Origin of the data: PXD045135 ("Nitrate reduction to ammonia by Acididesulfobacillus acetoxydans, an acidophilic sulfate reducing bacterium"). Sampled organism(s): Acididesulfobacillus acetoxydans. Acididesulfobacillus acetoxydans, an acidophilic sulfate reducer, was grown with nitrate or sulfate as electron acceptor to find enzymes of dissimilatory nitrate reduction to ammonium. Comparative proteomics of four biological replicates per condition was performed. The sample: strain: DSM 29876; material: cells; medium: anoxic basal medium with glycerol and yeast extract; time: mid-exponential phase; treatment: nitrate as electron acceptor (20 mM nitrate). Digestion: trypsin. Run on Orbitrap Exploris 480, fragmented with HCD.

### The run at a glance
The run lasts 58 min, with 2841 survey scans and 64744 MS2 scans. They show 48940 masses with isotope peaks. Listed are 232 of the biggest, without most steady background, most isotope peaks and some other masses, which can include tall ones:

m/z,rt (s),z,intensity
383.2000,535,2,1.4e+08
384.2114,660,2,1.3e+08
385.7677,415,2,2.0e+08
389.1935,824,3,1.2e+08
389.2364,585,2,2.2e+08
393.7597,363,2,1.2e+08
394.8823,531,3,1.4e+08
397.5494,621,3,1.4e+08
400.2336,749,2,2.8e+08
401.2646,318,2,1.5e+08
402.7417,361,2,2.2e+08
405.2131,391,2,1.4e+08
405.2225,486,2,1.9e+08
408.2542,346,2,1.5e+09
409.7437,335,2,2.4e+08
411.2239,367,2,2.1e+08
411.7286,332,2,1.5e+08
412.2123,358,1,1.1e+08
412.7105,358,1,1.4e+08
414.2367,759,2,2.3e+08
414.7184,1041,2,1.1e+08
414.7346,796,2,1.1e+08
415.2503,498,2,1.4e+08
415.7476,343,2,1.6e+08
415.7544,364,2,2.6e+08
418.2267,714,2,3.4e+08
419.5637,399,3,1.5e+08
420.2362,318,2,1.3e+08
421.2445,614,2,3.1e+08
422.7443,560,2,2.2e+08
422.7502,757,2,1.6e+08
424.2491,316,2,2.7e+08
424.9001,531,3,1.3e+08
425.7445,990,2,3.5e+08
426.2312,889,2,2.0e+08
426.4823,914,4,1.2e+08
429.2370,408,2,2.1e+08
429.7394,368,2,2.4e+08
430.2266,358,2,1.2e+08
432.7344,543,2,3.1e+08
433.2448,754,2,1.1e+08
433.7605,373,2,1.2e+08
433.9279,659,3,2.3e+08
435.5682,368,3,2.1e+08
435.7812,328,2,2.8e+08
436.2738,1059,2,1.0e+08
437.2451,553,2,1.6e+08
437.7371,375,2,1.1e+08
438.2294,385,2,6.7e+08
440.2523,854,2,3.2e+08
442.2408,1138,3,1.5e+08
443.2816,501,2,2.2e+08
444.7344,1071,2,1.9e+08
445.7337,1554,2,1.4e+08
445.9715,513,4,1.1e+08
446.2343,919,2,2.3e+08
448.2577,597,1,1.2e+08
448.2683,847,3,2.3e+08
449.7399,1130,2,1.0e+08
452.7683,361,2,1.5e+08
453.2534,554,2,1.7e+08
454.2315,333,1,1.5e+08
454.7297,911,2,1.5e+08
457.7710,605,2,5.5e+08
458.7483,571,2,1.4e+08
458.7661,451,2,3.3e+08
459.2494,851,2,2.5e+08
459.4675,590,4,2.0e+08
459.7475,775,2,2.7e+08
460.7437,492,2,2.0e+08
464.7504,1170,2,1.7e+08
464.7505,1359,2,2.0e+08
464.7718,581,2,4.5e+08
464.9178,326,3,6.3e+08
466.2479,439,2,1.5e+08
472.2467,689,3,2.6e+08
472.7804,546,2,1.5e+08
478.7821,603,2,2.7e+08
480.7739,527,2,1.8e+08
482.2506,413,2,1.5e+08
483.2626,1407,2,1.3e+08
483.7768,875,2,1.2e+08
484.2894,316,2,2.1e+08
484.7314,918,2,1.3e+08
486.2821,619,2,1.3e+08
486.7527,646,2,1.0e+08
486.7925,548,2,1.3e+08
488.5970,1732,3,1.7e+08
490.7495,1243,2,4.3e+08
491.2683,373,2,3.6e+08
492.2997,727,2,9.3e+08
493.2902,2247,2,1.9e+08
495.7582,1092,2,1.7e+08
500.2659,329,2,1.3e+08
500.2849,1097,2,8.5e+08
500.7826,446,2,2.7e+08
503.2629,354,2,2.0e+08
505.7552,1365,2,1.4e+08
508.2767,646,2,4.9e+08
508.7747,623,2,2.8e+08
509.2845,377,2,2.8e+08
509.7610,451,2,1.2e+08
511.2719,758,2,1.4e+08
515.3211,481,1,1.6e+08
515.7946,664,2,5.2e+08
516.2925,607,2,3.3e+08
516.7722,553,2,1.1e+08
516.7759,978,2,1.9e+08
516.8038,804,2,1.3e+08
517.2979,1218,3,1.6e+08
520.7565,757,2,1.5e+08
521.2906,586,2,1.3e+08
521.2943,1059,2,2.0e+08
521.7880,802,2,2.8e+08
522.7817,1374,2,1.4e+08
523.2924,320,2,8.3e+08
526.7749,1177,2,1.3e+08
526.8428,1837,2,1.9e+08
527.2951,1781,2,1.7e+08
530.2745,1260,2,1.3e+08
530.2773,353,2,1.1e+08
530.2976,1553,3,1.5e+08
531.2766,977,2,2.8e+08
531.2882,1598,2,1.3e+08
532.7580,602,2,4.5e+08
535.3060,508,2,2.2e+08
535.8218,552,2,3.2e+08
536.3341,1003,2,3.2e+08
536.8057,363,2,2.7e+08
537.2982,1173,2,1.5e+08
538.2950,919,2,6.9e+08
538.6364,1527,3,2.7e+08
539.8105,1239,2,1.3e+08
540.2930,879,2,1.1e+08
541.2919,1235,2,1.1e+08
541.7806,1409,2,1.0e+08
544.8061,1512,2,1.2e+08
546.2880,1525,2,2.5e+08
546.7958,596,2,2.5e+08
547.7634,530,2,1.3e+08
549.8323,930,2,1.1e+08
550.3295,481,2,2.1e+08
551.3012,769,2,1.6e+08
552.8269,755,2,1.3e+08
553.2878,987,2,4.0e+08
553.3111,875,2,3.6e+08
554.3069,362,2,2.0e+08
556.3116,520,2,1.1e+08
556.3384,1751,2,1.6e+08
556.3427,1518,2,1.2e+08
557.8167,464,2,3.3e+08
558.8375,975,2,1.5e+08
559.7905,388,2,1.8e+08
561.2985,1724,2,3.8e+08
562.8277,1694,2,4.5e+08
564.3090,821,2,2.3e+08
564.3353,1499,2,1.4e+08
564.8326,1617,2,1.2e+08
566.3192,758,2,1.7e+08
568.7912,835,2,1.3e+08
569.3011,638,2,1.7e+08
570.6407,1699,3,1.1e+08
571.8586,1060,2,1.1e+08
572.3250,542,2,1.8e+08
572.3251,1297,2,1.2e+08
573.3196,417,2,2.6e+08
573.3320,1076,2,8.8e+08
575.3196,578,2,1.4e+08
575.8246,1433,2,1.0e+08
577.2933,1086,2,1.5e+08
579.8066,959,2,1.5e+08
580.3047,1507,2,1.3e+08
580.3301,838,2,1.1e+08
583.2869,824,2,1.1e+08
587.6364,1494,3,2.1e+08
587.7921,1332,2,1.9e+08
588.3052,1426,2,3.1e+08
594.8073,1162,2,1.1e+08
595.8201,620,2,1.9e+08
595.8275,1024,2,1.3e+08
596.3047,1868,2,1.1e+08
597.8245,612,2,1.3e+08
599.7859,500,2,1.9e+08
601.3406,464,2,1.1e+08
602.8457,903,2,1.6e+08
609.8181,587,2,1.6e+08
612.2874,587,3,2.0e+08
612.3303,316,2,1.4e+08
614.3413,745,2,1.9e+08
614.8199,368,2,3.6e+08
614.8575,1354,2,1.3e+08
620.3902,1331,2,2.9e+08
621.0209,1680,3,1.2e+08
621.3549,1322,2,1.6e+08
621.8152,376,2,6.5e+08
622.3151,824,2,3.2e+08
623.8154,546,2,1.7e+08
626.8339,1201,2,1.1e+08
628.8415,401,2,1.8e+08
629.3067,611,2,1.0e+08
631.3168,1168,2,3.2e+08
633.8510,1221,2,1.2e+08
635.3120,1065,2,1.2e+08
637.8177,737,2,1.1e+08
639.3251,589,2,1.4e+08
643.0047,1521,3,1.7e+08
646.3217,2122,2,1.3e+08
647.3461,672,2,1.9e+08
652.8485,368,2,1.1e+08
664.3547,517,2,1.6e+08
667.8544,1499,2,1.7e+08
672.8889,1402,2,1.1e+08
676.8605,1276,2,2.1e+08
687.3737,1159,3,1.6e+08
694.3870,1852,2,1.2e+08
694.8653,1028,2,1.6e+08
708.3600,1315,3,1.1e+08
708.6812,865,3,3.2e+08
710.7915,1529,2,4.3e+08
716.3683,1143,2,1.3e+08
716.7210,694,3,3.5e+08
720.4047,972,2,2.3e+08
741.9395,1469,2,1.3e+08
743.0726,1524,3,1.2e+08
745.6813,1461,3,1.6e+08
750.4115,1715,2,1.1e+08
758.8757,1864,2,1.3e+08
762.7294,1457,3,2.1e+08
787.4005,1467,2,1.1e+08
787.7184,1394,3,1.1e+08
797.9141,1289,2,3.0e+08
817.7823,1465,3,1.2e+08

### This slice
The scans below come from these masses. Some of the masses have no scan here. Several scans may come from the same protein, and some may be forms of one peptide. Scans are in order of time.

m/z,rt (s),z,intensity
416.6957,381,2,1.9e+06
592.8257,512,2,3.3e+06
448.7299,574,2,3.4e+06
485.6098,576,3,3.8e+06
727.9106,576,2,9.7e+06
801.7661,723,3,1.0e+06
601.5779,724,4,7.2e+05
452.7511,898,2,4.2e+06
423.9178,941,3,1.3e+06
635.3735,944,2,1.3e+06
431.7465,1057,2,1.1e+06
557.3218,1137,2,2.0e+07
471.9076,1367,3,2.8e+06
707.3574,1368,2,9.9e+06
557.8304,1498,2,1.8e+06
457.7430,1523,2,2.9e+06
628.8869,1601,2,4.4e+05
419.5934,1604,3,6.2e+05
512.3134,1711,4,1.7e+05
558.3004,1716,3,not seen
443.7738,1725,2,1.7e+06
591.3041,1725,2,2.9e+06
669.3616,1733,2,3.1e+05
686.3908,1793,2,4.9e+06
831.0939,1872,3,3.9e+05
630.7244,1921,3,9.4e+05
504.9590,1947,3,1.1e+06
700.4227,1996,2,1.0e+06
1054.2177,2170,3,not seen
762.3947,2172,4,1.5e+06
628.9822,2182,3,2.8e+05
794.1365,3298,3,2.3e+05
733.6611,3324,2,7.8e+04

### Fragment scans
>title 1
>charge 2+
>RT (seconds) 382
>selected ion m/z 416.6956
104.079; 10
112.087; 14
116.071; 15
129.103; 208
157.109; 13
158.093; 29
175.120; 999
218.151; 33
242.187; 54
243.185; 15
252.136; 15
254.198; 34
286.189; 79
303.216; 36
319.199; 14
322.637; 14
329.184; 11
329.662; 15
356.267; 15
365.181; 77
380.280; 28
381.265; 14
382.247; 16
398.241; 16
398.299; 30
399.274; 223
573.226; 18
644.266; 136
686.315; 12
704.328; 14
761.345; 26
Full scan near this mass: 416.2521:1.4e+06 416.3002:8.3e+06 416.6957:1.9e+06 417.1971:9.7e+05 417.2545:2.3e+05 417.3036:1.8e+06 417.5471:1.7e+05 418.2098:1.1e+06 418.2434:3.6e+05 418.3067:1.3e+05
Sequence: AGERDDLG
Posterior probability: 90%
Fragment ions: 112.087 [Imm-R-17], 322.637 [b6^2], 644.266 [b6], 686.315 [y6-18], 704.328 [y6], 761.345 [y7]

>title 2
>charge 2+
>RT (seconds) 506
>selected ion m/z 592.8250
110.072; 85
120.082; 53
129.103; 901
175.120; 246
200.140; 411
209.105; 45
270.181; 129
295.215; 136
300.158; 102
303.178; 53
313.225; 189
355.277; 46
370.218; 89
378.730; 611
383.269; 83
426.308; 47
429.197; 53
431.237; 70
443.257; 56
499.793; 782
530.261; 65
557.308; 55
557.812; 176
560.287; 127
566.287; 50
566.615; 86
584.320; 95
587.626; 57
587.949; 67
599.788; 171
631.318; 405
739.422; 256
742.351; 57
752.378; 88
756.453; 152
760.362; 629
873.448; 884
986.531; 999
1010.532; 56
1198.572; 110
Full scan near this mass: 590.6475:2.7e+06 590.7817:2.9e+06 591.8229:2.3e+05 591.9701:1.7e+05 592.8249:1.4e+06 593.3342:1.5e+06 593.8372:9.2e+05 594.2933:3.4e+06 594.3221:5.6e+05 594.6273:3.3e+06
Sequence: ADLEPQTVRR
Posterior probability: 85%
Fragment ions: 175.120 [y1], 300.158 [b3], 370.218 [y6-17^2], 378.730 [y6^2], 429.197 [b4], 499.793 [y8^2], 557.308 [y9^2], 739.422 [y6-17], 756.453 [y6], 1010.532 [b9]

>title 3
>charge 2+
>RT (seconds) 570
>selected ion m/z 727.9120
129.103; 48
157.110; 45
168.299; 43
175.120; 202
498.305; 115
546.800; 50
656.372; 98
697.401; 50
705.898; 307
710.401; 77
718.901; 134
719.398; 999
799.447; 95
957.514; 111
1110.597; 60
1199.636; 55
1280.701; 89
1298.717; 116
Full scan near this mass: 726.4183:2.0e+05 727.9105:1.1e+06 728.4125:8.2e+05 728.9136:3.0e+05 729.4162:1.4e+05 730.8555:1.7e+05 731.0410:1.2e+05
Sequence: RVLEGTPAGQTVAR
Posterior probability: 90%
Fragment ions: 157.110 [y1-18], 175.120 [y1], 498.305 [b4], 546.800 [b11-18^2], 656.372 [b6], 718.901 [parent-18^2], 719.398 [parent-17^2], 799.447 [y8], 957.514 [y10], 1110.597 [b11], 1199.636 [y12], 1280.701 [b13], 1298.717 [y13]

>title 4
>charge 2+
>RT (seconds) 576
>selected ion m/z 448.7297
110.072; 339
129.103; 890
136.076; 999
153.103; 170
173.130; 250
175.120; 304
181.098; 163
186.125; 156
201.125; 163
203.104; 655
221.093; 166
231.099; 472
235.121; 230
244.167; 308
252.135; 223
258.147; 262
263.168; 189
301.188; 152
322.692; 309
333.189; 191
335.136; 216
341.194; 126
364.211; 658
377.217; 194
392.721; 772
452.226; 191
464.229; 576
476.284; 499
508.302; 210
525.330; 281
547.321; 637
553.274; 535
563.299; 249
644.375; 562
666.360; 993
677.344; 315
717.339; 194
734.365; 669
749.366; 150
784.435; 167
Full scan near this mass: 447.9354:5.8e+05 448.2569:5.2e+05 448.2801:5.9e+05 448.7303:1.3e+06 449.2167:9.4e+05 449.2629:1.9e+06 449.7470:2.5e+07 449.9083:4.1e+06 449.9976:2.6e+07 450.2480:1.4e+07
Sequence: TELTYNR
Posterior probability: 98%
Fragment ions: 136.076 [Imm-Y], 175.120 [y1], 203.104 [a2], 231.099 [b2], 452.226 [y3], 553.274 [y4], 666.360 [y5]
Probably mixed in: YGNVMASR (2+, m/z 449.22): 221.093 [b2], 333.189 [y3], 335.136 [b3], 464.229 [y4], 563.299 [y5], 677.344 [y6], 734.365 [y7]

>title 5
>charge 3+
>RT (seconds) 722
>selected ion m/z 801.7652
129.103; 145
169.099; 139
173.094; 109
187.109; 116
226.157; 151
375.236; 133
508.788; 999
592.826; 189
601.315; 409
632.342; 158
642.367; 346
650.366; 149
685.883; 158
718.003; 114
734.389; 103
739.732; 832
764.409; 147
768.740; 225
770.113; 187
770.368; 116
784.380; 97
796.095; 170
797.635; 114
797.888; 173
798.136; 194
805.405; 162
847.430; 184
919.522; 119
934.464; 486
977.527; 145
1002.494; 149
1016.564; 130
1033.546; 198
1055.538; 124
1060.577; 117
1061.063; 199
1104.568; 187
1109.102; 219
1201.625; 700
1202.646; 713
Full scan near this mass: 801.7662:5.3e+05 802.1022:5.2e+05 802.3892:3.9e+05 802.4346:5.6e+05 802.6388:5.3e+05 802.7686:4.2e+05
Sequence: VSPPQRPGASPKPAVSSQAADSLR
Posterior probability: 90%
Fragment ions: 169.099 [b2-18], 187.109 [b2], 226.157 [PK internal], 375.236 [y3], 592.826 [b12-18^2], 601.315 [y12^2], 632.342 [y6], 650.366 [b13^2], 685.883 [b14^2], 739.732 [y22^3], 768.740 [y23^3], 796.095 [parent-17^3], 847.430 [y8], 934.464 [y9], 977.527 [b10], 1033.546 [y10], 1060.577 [y21^2], 1104.568 [y11], 1109.102 [y22^2], 1201.625 [y12]

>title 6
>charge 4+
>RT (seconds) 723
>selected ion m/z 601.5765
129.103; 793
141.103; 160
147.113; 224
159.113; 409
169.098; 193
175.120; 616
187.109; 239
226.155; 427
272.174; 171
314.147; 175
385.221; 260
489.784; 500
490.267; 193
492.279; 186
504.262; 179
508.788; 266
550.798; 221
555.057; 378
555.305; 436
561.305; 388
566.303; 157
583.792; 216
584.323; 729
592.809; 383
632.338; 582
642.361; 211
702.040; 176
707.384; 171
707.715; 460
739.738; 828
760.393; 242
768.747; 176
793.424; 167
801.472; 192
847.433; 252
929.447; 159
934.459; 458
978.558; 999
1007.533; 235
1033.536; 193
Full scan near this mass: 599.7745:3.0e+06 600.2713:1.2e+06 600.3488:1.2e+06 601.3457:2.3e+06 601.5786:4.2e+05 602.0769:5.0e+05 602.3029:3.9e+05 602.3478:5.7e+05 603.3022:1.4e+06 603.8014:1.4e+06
Same neutral mass as scan 5, at another charge and at about the same time. Recurring here: that scan's b2, y6, y8, y9, y10, y22^3 and y23^3.
Sequence: VSPPQRPGASPKPAVSSQAADSLR
Posterior probability: 90%
Fragment ions: 159.113 [a2], 169.098 [b2-18], 175.120 [y1], 187.109 [b2], 490.267 [y4], 555.057 [y22^4], 555.305 [y22^4 isotope], 561.305 [y5], 592.809 [y12-17^2], 632.338 [y6], 707.384 [y21^3], 739.738 [y22^3], 760.393 [y7], 768.747 [y23^3], 847.433 [y8], 934.459 [y9], 1033.536 [y10]

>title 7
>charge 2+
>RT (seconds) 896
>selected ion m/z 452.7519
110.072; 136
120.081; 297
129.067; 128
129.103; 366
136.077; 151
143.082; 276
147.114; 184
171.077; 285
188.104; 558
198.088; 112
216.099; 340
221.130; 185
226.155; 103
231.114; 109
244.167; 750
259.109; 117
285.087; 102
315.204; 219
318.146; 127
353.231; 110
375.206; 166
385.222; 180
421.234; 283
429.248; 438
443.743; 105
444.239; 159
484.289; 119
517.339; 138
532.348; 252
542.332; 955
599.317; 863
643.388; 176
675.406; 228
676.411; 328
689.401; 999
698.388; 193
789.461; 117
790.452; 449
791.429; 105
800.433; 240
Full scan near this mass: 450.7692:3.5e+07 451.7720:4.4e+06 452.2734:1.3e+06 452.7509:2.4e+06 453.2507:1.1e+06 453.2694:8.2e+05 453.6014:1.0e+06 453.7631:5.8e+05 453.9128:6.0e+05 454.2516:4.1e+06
Sequence: NTFLNAPK
Posterior probability: 99%
Fragment ions: 120.081 [Imm-F], 129.103 [y1-18], 147.114 [y1], 188.104 [a2], 198.088 [b2-18], 216.099 [b2], 226.155 [y2-18], 244.167 [y2], 315.204 [y3], 375.206 [FLN internal], 429.248 [y4], 443.743 [parent-18^2], 444.239 [parent-17^2], 542.332 [y5], 689.401 [y6], 790.452 [y7]
Probably mixed in: RIDVDVQTGKVK (3+, m/z 453.27): 385.222 [b3], 484.289 [b4], 532.348 [y5], 599.317 [b5], 698.388 [b6]

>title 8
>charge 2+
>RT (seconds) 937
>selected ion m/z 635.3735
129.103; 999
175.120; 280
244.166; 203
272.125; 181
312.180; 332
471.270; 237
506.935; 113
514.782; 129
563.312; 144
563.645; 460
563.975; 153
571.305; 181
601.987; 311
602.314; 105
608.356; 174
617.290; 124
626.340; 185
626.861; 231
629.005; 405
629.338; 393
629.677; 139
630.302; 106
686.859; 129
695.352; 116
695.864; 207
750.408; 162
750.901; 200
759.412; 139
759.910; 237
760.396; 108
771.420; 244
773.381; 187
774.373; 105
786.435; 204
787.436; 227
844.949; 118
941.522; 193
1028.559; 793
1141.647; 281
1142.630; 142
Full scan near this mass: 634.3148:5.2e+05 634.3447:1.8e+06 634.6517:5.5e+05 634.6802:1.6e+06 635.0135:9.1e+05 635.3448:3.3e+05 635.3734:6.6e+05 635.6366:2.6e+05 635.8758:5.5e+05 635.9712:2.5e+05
Sequence: KLSGLYGTFKR
Posterior probability: 99%
Fragment ions: 175.120 [y1], 471.270 [y8^2], 514.782 [y9^2], 608.356 [y5], 626.861 [parent-17^2], 771.420 [y6], 941.522 [y8], 1028.559 [y9], 1141.647 [y10]

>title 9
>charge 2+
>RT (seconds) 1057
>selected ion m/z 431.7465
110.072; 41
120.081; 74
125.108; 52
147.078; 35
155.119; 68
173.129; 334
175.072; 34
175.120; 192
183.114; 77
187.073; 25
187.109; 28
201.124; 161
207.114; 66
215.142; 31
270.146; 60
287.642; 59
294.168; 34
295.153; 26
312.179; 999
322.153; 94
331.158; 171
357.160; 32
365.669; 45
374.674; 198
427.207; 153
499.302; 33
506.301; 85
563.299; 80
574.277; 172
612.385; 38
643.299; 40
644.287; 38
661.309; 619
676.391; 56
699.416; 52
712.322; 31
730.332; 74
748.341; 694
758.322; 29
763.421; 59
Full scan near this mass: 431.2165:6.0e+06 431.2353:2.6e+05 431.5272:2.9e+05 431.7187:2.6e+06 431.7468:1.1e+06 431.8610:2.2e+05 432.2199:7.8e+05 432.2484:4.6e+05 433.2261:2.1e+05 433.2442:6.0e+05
Sequence: VSLAM(+15.99)IGR
Posterior probability: 80%
Next best: VTVEMKR - 10%
Fragment ions, assuming the first: 175.120 [y1], 187.109 [b2], 499.302 [y5-64], 563.299 [y5], 612.385 [y6-64], 676.391 [y6], 699.416 [y7-64], 763.421 [y7]

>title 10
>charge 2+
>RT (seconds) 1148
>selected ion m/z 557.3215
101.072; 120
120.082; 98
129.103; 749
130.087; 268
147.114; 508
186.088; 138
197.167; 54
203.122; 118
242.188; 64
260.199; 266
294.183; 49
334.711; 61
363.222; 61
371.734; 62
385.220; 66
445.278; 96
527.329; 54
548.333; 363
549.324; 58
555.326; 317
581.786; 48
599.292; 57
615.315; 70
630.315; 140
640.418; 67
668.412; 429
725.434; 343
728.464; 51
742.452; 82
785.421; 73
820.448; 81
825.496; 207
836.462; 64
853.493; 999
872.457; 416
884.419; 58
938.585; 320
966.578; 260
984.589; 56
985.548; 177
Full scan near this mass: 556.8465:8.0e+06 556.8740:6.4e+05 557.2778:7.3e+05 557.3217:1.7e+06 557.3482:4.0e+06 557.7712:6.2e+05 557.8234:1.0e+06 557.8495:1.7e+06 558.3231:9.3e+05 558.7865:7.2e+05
Relative to scan 8, this peptide measures about 156.10 Da lighter. Moved by the same mass: scan 8's y6 to 615.315 (y5 here), y8 to 785.421 (y7 here), y9 to 872.457 (y8 here), y10 to 985.548 (y9 here).
Sequence: KLSGLYGTFK
Posterior probability: 99%
Fragment ions: 120.082 [Imm-F], 129.103 [y1-18], 130.087 [y1-17], 147.114 [y1], 242.188 [b2], 294.183 [y2], 615.315 [y5], 785.421 [y7], 820.448 [b8], 872.457 [y8], 985.548 [y9]

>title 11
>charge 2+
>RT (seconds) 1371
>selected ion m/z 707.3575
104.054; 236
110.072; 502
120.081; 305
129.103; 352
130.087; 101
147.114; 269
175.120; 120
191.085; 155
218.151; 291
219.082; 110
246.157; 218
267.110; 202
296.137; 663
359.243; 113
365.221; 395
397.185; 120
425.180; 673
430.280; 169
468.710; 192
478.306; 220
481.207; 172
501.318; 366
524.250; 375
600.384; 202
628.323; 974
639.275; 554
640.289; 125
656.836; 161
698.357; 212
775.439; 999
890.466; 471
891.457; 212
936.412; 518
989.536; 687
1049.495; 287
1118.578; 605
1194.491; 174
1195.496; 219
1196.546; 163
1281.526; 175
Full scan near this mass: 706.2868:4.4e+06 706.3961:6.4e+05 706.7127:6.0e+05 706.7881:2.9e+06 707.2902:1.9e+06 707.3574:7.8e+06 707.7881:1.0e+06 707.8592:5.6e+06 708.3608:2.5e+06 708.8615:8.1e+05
Sequence: TGHEVDPAEIFAK
Posterior probability: 99%
Fragment ions: 110.072 [Imm-H], 120.081 [Imm-F], 129.103 [y1-18], 130.087 [y1-17], 147.114 [y1], 218.151 [y2], 267.110 [HE internal], 296.137 [b3], 365.221 [y3], 397.185 [a4], 425.180 [b4], 468.710 [b9^2], 478.306 [y4], 481.207 [HEVD internal], 524.250 [b5], 628.323 [y11^2], 639.275 [b6], 656.836 [y12^2], 698.357 [parent-18^2], 775.439 [y7], 890.466 [y8], 936.412 [b9], 989.536 [y9], 1049.495 [b10], 1118.578 [y10]

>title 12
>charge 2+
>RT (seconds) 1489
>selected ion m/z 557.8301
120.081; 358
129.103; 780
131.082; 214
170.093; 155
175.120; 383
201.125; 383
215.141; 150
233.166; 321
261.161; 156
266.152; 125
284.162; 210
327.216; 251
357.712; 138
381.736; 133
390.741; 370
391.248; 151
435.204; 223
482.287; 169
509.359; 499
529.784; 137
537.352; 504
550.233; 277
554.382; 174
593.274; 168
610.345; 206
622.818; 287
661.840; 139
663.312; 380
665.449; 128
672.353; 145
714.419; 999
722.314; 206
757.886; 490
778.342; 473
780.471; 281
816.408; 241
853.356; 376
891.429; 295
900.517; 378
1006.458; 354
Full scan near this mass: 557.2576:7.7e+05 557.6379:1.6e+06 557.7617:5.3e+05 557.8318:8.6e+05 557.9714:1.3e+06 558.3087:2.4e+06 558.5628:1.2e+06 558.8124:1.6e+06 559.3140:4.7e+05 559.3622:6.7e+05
Sequence: LTSVPLLSER
Posterior probability: 90%
Fragment ions: 175.120 [y1], 215.141 [b2], 284.162 [b3-18], 357.712 [y6^2], 714.419 [y6], 900.517 [y8]
Probably mixed in: RLGPIKDLDLDMER (3+, m/z 557.64): 327.216 [b3], 435.204 [y3], 537.352 [b5], 550.233 [y4], 663.312 [y5], 665.449 [b6], 778.342 [y6], 780.471 [b7], 891.429 [y7], 1006.458 [y8]

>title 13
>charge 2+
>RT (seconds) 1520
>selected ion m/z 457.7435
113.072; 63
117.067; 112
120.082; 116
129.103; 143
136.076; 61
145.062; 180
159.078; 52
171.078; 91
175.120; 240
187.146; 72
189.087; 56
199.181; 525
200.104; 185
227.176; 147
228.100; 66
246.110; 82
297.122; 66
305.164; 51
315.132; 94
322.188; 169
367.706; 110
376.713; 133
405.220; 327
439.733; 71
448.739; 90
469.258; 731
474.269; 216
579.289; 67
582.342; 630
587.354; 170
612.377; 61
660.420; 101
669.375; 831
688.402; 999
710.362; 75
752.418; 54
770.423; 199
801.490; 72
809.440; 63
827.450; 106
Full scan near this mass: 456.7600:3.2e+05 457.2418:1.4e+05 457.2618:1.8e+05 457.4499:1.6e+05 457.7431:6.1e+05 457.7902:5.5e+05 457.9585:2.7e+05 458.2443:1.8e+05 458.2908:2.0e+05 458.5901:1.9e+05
Sequence: SGTSLFFR
Posterior probability: 99%
Fragment ions: 117.067 [a2], 120.082 [Imm-F], 145.062 [b2], 159.078 [GT internal], 171.078 [TS-18 internal], 175.120 [y1], 189.087 [TS internal], 228.100 [b3-18], 246.110 [b3], 305.164 [y2-17], 315.132 [b4-18], 322.188 [y2], 376.713 [y6-18^2], 405.220 [y7-18^2], 448.739 [parent-18^2], 469.258 [y3], 582.342 [y4], 669.375 [y5], 752.418 [y6-18], 770.423 [y6], 809.440 [y7-18], 827.450 [y7]
Probably mixed in: LITLGLER (2+, m/z 457.79): 227.176 [b2], 474.269 [y4], 587.354 [y5], 688.402 [y6], 801.490 [y7]

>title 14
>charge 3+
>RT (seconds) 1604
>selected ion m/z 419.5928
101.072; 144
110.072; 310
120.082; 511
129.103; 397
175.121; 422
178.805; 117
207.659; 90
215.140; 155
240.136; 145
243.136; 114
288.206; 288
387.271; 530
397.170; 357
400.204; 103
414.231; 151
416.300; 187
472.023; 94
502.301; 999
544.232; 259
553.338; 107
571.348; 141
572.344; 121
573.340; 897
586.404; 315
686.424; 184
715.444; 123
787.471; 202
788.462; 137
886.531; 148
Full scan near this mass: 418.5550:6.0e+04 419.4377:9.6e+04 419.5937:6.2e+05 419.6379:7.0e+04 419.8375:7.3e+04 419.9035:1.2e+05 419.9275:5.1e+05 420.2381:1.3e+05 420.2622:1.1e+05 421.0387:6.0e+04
Sequence: LEKVTLADVLR
Posterior probability: 99%
Fragment ions: 175.121 [y1], 215.140 [a2], 243.136 [b2], 288.206 [y2], 387.271 [y3], 502.301 [y4], 553.338 [b5-18], 571.348 [b5], 572.344 [y10^2], 573.340 [y5], 686.424 [y6], 787.471 [y7], 886.531 [y8]

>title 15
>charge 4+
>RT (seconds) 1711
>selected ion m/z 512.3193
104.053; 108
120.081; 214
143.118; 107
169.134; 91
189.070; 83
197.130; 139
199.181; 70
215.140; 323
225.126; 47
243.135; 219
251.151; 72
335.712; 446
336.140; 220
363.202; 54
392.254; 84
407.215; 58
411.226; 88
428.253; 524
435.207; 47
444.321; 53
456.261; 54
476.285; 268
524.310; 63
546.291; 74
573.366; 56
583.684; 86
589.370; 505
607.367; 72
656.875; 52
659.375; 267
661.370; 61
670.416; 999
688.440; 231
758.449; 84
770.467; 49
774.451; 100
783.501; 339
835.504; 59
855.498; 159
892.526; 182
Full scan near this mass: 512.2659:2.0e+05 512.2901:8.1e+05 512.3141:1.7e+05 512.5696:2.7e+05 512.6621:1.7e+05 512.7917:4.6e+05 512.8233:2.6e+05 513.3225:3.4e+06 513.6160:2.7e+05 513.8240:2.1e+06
Sequence: IIAPLLLKADLEPQTVRR
Posterior probability: 60%
Fragment ions: 199.181 [a2], 583.684 [y15^3], 607.367 [y16^3], 656.875 [y11^2], 758.449 [b14^2]
Probably mixed in: MGFVIITSR (2+, m/z 512.29): 189.070 [b2], 336.140 [b3], 435.207 [b4], 476.285 [y4], 589.370 [y5], 661.370 [b6], 688.440 [y6], 835.504 [y7], 892.526 [y8]

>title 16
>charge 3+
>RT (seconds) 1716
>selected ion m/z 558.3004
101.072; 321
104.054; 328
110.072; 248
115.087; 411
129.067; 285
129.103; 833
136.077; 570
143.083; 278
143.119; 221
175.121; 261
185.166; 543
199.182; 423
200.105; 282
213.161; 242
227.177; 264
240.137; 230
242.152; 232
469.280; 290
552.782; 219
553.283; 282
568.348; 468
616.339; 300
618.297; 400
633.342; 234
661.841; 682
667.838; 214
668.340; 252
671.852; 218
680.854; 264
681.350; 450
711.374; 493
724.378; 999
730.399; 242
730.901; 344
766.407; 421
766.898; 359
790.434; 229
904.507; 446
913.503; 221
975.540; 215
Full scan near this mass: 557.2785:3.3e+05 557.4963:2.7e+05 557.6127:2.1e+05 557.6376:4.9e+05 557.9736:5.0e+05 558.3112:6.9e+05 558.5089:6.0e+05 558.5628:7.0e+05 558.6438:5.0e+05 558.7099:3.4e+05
Sequence: AAGLENAAGLLKEEMR
Posterior probability: 90%
Fragment ions: 104.054 [Imm-M], 115.087 [a2], 143.083 [b2], 175.121 [y1], 200.105 [b3], 616.339 [y11^2], 671.852 [y12-18^2], 680.854 [y12^2], 975.540 [y8]

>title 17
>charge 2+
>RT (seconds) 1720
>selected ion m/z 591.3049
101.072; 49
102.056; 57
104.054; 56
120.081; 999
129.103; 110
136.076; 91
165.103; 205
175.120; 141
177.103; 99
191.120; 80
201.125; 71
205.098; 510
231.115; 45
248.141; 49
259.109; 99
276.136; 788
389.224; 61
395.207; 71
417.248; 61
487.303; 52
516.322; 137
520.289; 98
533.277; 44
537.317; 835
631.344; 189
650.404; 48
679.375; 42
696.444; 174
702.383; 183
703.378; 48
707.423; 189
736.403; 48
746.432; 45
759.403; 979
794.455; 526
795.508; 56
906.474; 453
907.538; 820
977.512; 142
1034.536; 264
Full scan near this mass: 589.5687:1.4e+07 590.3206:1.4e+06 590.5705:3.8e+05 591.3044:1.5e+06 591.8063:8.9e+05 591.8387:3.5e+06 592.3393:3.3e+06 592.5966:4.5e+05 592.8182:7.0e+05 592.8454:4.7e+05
Sequence: FGAFGADVLER
Posterior probability: 99%
Fragment ions: 102.056 [Imm-E], 120.081 [Imm-F], 175.120 [y1], 177.103 [a2], 205.098 [b2], 248.141 [a3], 276.136 [b3], 417.248 [y3], 516.322 [y4], 631.344 [y5], 702.383 [y6], 759.403 [y7], 906.474 [y8], 977.512 [y9], 1034.536 [y10]
Probably mixed in: FQLSGIPPAPR (2+, m/z 591.84): 389.224 [b3], 533.277 [b5], 537.317 [y5], 650.404 [y6], 707.423 [y7], 794.455 [y8], 907.538 [y9]

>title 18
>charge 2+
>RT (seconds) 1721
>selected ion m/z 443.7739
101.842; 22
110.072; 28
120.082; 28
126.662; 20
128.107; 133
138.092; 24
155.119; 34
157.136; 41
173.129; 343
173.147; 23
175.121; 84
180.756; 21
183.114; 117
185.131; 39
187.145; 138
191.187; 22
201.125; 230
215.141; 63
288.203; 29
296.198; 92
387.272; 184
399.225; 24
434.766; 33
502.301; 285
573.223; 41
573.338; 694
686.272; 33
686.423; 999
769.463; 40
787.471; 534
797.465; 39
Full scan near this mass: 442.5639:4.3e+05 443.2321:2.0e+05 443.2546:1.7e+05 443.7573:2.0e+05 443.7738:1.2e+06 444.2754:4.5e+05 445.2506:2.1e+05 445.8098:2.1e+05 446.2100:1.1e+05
Sequence: VTLADVLR
Posterior probability: 50%
Next best: VTIADVLR - 50%
Fragment ions, assuming the first: 157.136 [LA-28 internal], 173.129 [a2], 175.121 [y1], 183.114 [b2-18], 185.131 [LA internal], 187.145 [TL-28 internal], 201.125 [b2], 215.141 [TL internal], 288.203 [y2], 296.198 [b3-18], 387.272 [y3], 399.225 [LADV internal], 434.766 [parent-18^2], 502.301 [y4], 573.338 [y5], 686.423 [y6], 769.463 [y7-18], 787.471 [y7]

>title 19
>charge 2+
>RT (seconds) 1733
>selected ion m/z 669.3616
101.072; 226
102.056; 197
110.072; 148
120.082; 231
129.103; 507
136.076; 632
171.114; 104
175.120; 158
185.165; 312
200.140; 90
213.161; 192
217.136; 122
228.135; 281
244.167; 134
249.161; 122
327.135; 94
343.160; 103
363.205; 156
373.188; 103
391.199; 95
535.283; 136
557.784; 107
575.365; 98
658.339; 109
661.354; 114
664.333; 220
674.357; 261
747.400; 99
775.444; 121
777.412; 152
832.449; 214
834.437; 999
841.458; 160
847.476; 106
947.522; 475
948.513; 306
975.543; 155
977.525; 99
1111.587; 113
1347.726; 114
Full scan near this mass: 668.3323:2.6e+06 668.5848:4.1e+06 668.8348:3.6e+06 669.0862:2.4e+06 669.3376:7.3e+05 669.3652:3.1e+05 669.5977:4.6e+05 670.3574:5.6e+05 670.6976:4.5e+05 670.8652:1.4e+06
Sequence: GGLYLGLESVSSR
Posterior probability: 99%
Fragment ions: 102.056 [Imm-E], 136.076 [Imm-Y], 171.114 [GL internal], 175.120 [y1], 200.140 [a3], 228.135 [b3], 363.205 [a4], 373.188 [b4-18], 391.199 [b4], 535.283 [y5], 664.333 [y6], 777.412 [y7], 834.437 [y8], 947.522 [y9]

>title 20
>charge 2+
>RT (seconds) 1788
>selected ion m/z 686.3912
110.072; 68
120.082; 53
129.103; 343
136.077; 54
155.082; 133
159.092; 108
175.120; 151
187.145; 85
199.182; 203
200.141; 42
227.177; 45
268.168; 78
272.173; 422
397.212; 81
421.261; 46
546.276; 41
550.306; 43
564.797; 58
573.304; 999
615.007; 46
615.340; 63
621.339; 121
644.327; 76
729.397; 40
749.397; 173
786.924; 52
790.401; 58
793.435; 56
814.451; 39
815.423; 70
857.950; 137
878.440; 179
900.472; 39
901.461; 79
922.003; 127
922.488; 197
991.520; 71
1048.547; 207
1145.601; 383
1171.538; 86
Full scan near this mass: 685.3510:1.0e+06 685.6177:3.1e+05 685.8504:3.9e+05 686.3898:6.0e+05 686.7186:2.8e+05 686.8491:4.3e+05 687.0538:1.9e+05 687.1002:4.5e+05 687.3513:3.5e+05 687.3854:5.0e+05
Sequence: LIPGLEQAEFVR
Posterior probability: 99%
Fragment ions: 120.082 [Imm-F], 155.082 [PG internal], 175.120 [y1], 199.182 [a2], 227.177 [b2], 268.168 [IPG internal], 397.212 [PGLE internal], 421.261 [y3], 550.306 [y4], 564.797 [y10-17^2], 573.304 [y10^2], 621.339 [y5], 749.397 [y6], 878.440 [y7], 991.520 [y8], 1048.547 [y9], 1145.601 [y10]

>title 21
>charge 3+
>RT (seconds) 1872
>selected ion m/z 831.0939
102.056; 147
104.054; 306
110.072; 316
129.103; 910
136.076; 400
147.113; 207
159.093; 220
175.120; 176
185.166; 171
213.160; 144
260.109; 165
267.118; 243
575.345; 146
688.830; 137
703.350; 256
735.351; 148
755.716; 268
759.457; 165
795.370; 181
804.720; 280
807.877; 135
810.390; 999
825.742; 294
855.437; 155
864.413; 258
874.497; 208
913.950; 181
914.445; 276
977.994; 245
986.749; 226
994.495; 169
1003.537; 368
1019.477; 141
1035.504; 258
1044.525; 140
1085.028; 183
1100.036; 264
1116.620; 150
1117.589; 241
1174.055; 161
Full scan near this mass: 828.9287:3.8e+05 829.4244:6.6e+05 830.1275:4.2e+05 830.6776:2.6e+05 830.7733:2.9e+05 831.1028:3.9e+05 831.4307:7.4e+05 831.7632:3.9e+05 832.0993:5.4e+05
Sequence: unidentified

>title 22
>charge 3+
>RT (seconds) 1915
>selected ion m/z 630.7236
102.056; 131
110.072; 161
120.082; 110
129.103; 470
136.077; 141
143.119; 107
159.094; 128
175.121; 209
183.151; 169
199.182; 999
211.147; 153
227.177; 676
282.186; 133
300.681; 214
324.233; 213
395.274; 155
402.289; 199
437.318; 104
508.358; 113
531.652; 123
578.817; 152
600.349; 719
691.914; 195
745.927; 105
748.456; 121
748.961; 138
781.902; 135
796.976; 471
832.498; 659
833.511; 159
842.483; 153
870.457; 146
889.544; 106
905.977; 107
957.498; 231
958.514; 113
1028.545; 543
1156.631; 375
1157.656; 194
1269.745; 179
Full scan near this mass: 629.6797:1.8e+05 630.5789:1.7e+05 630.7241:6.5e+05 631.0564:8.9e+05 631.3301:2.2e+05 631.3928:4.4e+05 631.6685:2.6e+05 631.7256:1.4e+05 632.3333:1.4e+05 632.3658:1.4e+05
Sequence: IIAPLLLKADLEPQTVR
Posterior probability: 99%
Fragment ions: 102.056 [Imm-E], 175.121 [y1], 183.151 [PL-28 internal], 199.182 [a2], 211.147 [PL internal], 227.177 [b2], 282.186 [IAP internal], 300.681 [y5^2], 324.233 [PLL internal], 395.274 [b4], 437.318 [PLLL internal], 508.358 [b5], 531.652 [y14^3], 578.817 [y10^2], 600.349 [y5], 691.914 [y12^2], 748.456 [y13^2], 748.961 [y13^2 isotope], 796.976 [y14^2], 832.498 [y15^2], 842.483 [y7], 957.498 [y8], 1028.545 [y9], 1156.631 [y10], 1269.745 [y11]

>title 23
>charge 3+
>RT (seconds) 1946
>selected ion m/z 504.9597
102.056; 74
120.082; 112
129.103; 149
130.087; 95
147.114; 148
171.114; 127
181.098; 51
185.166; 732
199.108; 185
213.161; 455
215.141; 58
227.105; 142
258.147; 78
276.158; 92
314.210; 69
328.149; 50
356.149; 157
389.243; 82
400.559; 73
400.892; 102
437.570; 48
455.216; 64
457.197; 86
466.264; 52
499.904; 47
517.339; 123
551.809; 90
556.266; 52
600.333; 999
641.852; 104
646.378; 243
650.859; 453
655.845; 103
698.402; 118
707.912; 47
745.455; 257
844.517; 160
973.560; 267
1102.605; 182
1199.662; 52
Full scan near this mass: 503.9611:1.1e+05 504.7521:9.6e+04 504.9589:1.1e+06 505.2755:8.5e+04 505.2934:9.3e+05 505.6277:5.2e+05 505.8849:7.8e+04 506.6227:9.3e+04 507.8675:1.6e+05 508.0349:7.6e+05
Sequence: VLTPEEVVEKLEK
Posterior probability: 99%
Fragment ions: 102.056 [Imm-E], 129.103 [y1-18], 130.087 [y1-17], 147.114 [y1], 171.114 [TP-28 internal], 181.098 [TP-18 internal], 185.166 [a2], 199.108 [TP internal], 213.161 [b2], 215.141 [LT internal], 227.105 [PE internal], 258.147 [y2-18], 276.158 [y2], 314.210 [b3], 356.149 [PEE internal], 389.243 [y3], 400.559 [y10^3], 400.892 [y10^3 isotope], 455.216 [PEEV internal], 457.197 [TPEE internal], 517.339 [y4], 551.809 [y9^2], 600.333 [y10^2], 641.852 [y11-18^2], 646.378 [y5], 650.859 [y11^2], 698.402 [y12-18^2], 745.455 [y6], 844.517 [y7], 973.560 [y8], 1102.605 [y9], 1199.662 [y10]

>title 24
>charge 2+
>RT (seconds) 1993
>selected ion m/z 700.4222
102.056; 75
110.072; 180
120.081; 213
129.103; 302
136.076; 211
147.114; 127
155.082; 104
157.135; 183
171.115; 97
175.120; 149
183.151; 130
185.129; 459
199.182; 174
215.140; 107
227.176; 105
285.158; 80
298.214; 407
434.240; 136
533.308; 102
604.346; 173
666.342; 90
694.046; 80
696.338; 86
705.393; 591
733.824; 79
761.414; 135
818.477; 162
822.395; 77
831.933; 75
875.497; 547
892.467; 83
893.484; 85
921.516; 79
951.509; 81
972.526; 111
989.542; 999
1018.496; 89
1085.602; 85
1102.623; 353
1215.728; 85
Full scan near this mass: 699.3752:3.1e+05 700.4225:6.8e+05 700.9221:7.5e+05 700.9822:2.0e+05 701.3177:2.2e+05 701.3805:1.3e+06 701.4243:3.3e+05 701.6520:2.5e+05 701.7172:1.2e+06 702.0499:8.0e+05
Sequence: LALLNGLTAVTASR
Posterior probability: 99%
Fragment ions: 157.135 [a2], 171.115 [GL internal], 175.120 [y1], 185.129 [b2], 199.182 [LL-28 internal], 215.140 [LT internal], 227.176 [LL internal], 285.158 [LNG internal], 298.214 [b3], 434.240 [y4], 533.308 [y5], 604.346 [y6], 705.393 [y7], 818.477 [y8], 875.497 [y9], 972.526 [y10-17], 989.542 [y10], 1085.602 [y11-17], 1102.623 [y11], 1215.728 [y12]

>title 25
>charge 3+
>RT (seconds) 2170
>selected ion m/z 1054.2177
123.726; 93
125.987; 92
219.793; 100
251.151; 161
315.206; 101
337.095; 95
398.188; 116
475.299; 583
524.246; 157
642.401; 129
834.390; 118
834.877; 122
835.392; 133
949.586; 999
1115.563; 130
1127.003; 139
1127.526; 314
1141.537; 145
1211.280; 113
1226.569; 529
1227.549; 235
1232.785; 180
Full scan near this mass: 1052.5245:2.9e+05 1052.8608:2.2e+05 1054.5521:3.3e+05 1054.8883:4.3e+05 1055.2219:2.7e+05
Sequence: HLEGSPSQDFQPMNVNFGLLPPLPERIK
Posterior probability: 60%
Fragment ions: 251.151 [b2], 475.299 [y8^2], 524.246 [b5], 642.401 [y5], 834.390 [b15^2], 949.586 [y8], 1226.569 [b11], 1232.785 [y11]

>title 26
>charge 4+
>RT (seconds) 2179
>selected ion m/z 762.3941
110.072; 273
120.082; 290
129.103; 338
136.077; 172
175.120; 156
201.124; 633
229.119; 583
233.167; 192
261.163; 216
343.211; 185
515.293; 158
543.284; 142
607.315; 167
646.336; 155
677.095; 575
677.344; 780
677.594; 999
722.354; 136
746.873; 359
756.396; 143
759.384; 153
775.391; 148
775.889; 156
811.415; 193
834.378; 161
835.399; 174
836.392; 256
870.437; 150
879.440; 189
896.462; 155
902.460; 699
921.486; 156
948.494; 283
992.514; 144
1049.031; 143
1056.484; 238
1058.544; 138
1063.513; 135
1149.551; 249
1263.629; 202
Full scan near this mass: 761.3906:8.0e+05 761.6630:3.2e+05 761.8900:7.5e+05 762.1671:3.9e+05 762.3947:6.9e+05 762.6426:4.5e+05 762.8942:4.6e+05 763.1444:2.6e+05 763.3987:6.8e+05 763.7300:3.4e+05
Sequence: DLIPGLGEHMLLHAGPPISWEHMSGPVR
Posterior probability: 90%
Fragment ions: 110.072 [Imm-H], 175.120 [y1], 201.124 [a2], 229.119 [b2], 515.293 [y5], 646.336 [y6], 677.095 [y25^4], 677.344 [y25^4 isotope], 677.594 [y25^4 2nd isotope], 746.873 [y13^2], 775.391 [y14^2], 775.889 [y14^2 isotope], 870.437 [y16-18^2], 879.440 [y16^2], 902.460 [y25^3], 992.514 [y18^2], 1049.031 [y19-18^2], 1063.513 [b10]

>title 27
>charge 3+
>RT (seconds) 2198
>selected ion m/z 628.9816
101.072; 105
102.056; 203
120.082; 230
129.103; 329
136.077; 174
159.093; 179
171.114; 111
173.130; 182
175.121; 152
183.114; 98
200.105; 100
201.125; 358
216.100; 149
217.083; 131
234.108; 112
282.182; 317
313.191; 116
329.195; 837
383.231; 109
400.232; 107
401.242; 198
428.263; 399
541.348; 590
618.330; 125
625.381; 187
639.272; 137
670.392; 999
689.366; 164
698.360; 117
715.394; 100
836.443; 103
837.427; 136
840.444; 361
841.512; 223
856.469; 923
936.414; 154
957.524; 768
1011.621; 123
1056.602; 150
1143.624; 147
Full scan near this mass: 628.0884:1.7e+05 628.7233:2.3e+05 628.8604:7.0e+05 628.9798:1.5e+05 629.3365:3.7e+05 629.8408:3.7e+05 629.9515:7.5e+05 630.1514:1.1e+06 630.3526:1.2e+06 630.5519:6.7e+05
Compared with scan 11, this peptide measures about 471.22 Da heavier. The peaks in common include scan 11's b6 and b9. Moved by the same mass: that scan's y1 to 618.330 (y5 here), y2 to 689.366 (y6 here), y3 to 836.443 (y7 here).
Sequence: TGHEVDPAEIFAKVGWE
Posterior probability: 90%
Fragment ions: 102.056 [Imm-E], 120.082 [Imm-F], 159.093 [Imm-W], 618.330 [y5], 639.272 [b6], 689.366 [y6], 698.360 [b13^2], 836.443 [y7], 936.414 [b9]
Probably mixed in: LSVTWELVPGR (2+, m/z 628.86): 175.121 [y1], 201.125 [b2], 329.195 [y3], 401.242 [b4], 428.263 [y4], 541.348 [y5], 670.392 [y6], 856.469 [y7], 957.524 [y8], 1143.624 [y10]

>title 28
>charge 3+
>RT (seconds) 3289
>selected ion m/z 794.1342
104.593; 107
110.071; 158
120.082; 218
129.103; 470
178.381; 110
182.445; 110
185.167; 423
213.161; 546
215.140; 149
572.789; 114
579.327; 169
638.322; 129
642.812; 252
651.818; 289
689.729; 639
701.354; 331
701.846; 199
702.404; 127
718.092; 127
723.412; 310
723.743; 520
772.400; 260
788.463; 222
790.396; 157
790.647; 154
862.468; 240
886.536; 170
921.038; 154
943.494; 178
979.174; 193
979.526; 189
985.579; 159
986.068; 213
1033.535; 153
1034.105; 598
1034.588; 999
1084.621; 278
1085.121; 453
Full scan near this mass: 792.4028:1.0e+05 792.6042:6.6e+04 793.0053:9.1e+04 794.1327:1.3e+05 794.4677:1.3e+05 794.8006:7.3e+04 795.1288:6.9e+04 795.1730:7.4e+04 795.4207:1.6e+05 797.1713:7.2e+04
Relative to scan 23, the neutral mass is about 867.52 Da heavier. Shared peaks include that scan's b2. Moved by the same mass, divided by the ion's charge: that scan's y9^2 to 985.579 (y17^2 here), y10^2 to 1034.105 (y18^2 here), y10^3 to 689.729 (y18^3 here), y11^2 to 1084.621 (y19^2 here).
Sequence: VLTPEEVVEKLEKVTLADVLR
Posterior probability: 90%
Fragment ions: 185.167 [a2], 213.161 [b2], 689.729 [y18^3], 723.412 [y19^3], 723.743 [y19^3 isotope], 788.463 [parent-17^3], 886.536 [y8], 921.038 [y16^2], 985.579 [y17^2], 1034.105 [y18^2], 1084.621 [y19^2], 1085.121 [y19^2 isotope]

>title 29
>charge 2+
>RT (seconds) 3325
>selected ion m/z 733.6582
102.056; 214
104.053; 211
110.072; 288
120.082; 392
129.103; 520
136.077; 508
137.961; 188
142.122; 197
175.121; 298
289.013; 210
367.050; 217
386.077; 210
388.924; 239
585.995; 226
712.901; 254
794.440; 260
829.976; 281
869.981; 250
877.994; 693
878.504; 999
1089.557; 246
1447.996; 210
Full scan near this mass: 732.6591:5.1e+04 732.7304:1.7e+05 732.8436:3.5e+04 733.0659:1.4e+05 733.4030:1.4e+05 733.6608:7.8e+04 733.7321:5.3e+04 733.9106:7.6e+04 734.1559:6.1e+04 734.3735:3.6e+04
Sequence: no peptide assigned

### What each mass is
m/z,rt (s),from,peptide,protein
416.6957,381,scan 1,AGERDDLG,trmFO
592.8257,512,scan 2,ADLEPQTVRR,"Succinyl-CoA synthetase, alpha subunit (A0A8S0XWC9)"
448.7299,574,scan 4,TELTYNR,Mitochondrial-processing peptidase subunit beta (A0A8S0W9E5)
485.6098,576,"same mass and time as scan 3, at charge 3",RVLEGTPAGQTVAR,Mitochondrial-processing peptidase subunit beta (A0A8S0W9E5)
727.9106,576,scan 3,RVLEGTPAGQTVAR,Mitochondrial-processing peptidase subunit beta (A0A8S0W9E5)
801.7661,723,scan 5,VSPPQRPGASPKPAVSSQAADSLR,serine-type D-Ala-D-Ala carboxypeptidase (A0A8S0X6H8)
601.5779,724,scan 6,VSPPQRPGASPKPAVSSQAADSLR,serine-type D-Ala-D-Ala carboxypeptidase (A0A8S0X6H8)
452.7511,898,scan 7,NTFLNAPK,trmFO
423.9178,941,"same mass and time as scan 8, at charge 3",KLSGLYGTFKR,Mitochondrial-processing peptidase subunit beta (A0A8S0W9E5)
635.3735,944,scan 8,KLSGLYGTFKR,Mitochondrial-processing peptidase subunit beta (A0A8S0W9E5)
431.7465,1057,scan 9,VSLAM(+15.99)IGR (uncertain),"Mitochondrial-processing peptidase subunit beta (A0A8S0W9E5), if the peptide is right"
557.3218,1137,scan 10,KLSGLYGTFK,Mitochondrial-processing peptidase subunit beta (A0A8S0W9E5)
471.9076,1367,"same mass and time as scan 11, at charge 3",TGHEVDPAEIFAK,Mitochondrial-processing peptidase subunit beta (A0A8S0W9E5)
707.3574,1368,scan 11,TGHEVDPAEIFAK,Mitochondrial-processing peptidase subunit beta (A0A8S0W9E5)
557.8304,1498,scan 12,LTSVPLLSER,serine-type D-Ala-D-Ala carboxypeptidase (A0A8S0X6H8)
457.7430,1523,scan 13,SGTSLFFR,"Succinyl-CoA synthetase, alpha subunit (A0A8S0XWC9)"
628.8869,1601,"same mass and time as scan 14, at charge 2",LEKVTLADVLR,Mitochondrial-processing peptidase subunit beta (A0A8S0W9E5)
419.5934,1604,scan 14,LEKVTLADVLR,Mitochondrial-processing peptidase subunit beta (A0A8S0W9E5)
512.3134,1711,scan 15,IIAPLLLKADLEPQTVRR (uncertain),"Succinyl-CoA synthetase, alpha subunit (A0A8S0XWC9), if the peptide is right"
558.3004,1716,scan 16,AAGLENAAGLLKEEMR,trmFO
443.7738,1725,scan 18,VTLADVLR (I or L uncertain),Mitochondrial-processing peptidase subunit beta (A0A8S0W9E5)
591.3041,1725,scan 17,FGAFGADVLER,"Succinyl-CoA synthetase, alpha subunit (A0A8S0XWC9)"
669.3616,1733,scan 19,GGLYLGLESVSSR,Mitochondrial-processing peptidase subunit beta (A0A8S0W9E5)
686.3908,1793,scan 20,LIPGLEQAEFVR,trmFO
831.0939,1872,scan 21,no label,-
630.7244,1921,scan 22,IIAPLLLKADLEPQTVR,"Succinyl-CoA synthetase, alpha subunit (A0A8S0XWC9)"
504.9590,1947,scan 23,VLTPEEVVEKLEK,Mitochondrial-processing peptidase subunit beta (A0A8S0W9E5)
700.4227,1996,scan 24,LALLNGLTAVTASR,Glycerol-3-phosphate responsive antiterminator (A0A8S0XVW6)
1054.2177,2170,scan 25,HLEGSPSQDFQPMNVNFGLLPPLPERIK (uncertain),"trmFO, if the peptide is right"
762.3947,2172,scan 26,DLIPGLGEHMLLHAGPPISWEHMSGPVR,"Succinyl-CoA synthetase, alpha subunit (A0A8S0XWC9)"
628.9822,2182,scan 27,TGHEVDPAEIFAKVGWE,Mitochondrial-processing peptidase subunit beta (A0A8S0W9E5)
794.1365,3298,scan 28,VLTPEEVVEKLEKVTLADVLR,Mitochondrial-processing peptidase subunit beta (A0A8S0W9E5)
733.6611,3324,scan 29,no label,-

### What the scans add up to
- Scans 1, 7, 16 and 20: 4 peptides of Methylenetetrahydrofolate--tRNA-(uracil-5-)-methyltransferase TrmFO (trmFO, A0A8S0X6I7). These scans cover residues 56-71, 293-304, 311-318 and 437-444 of its 444 residues. Scan 25 may belong here too.
- Scans 2, 13, 17, 22 and 26: 5 peptides of Succinyl-CoA synthetase, alpha subunit (DEACI_1600, A0A8S0XWC9). These scans cover residues 87-114, 192-202 and 246-271 of its 469 residues. Scan 15 may belong here too.
- Scans 3, 4, 8, 10, 11, 14, 18, 19, 23, 27 and 28: 11 peptides of Mitochondrial-processing peptidase subunit beta (DEACI_0968, A0A8S0W9E5). These scans cover residues 200-210, 214-227, 341-353, 360-387 and 406-422 of its 422 residues. Scan 9 may belong here too.
- Scans 5, 6 and 12: 2 peptides of serine-type D-Ala-D-Ala carboxypeptidase (DEACI_0967, A0A8S0X6H8). These scans cover residues 113-136 and 450-459 of its 470 residues.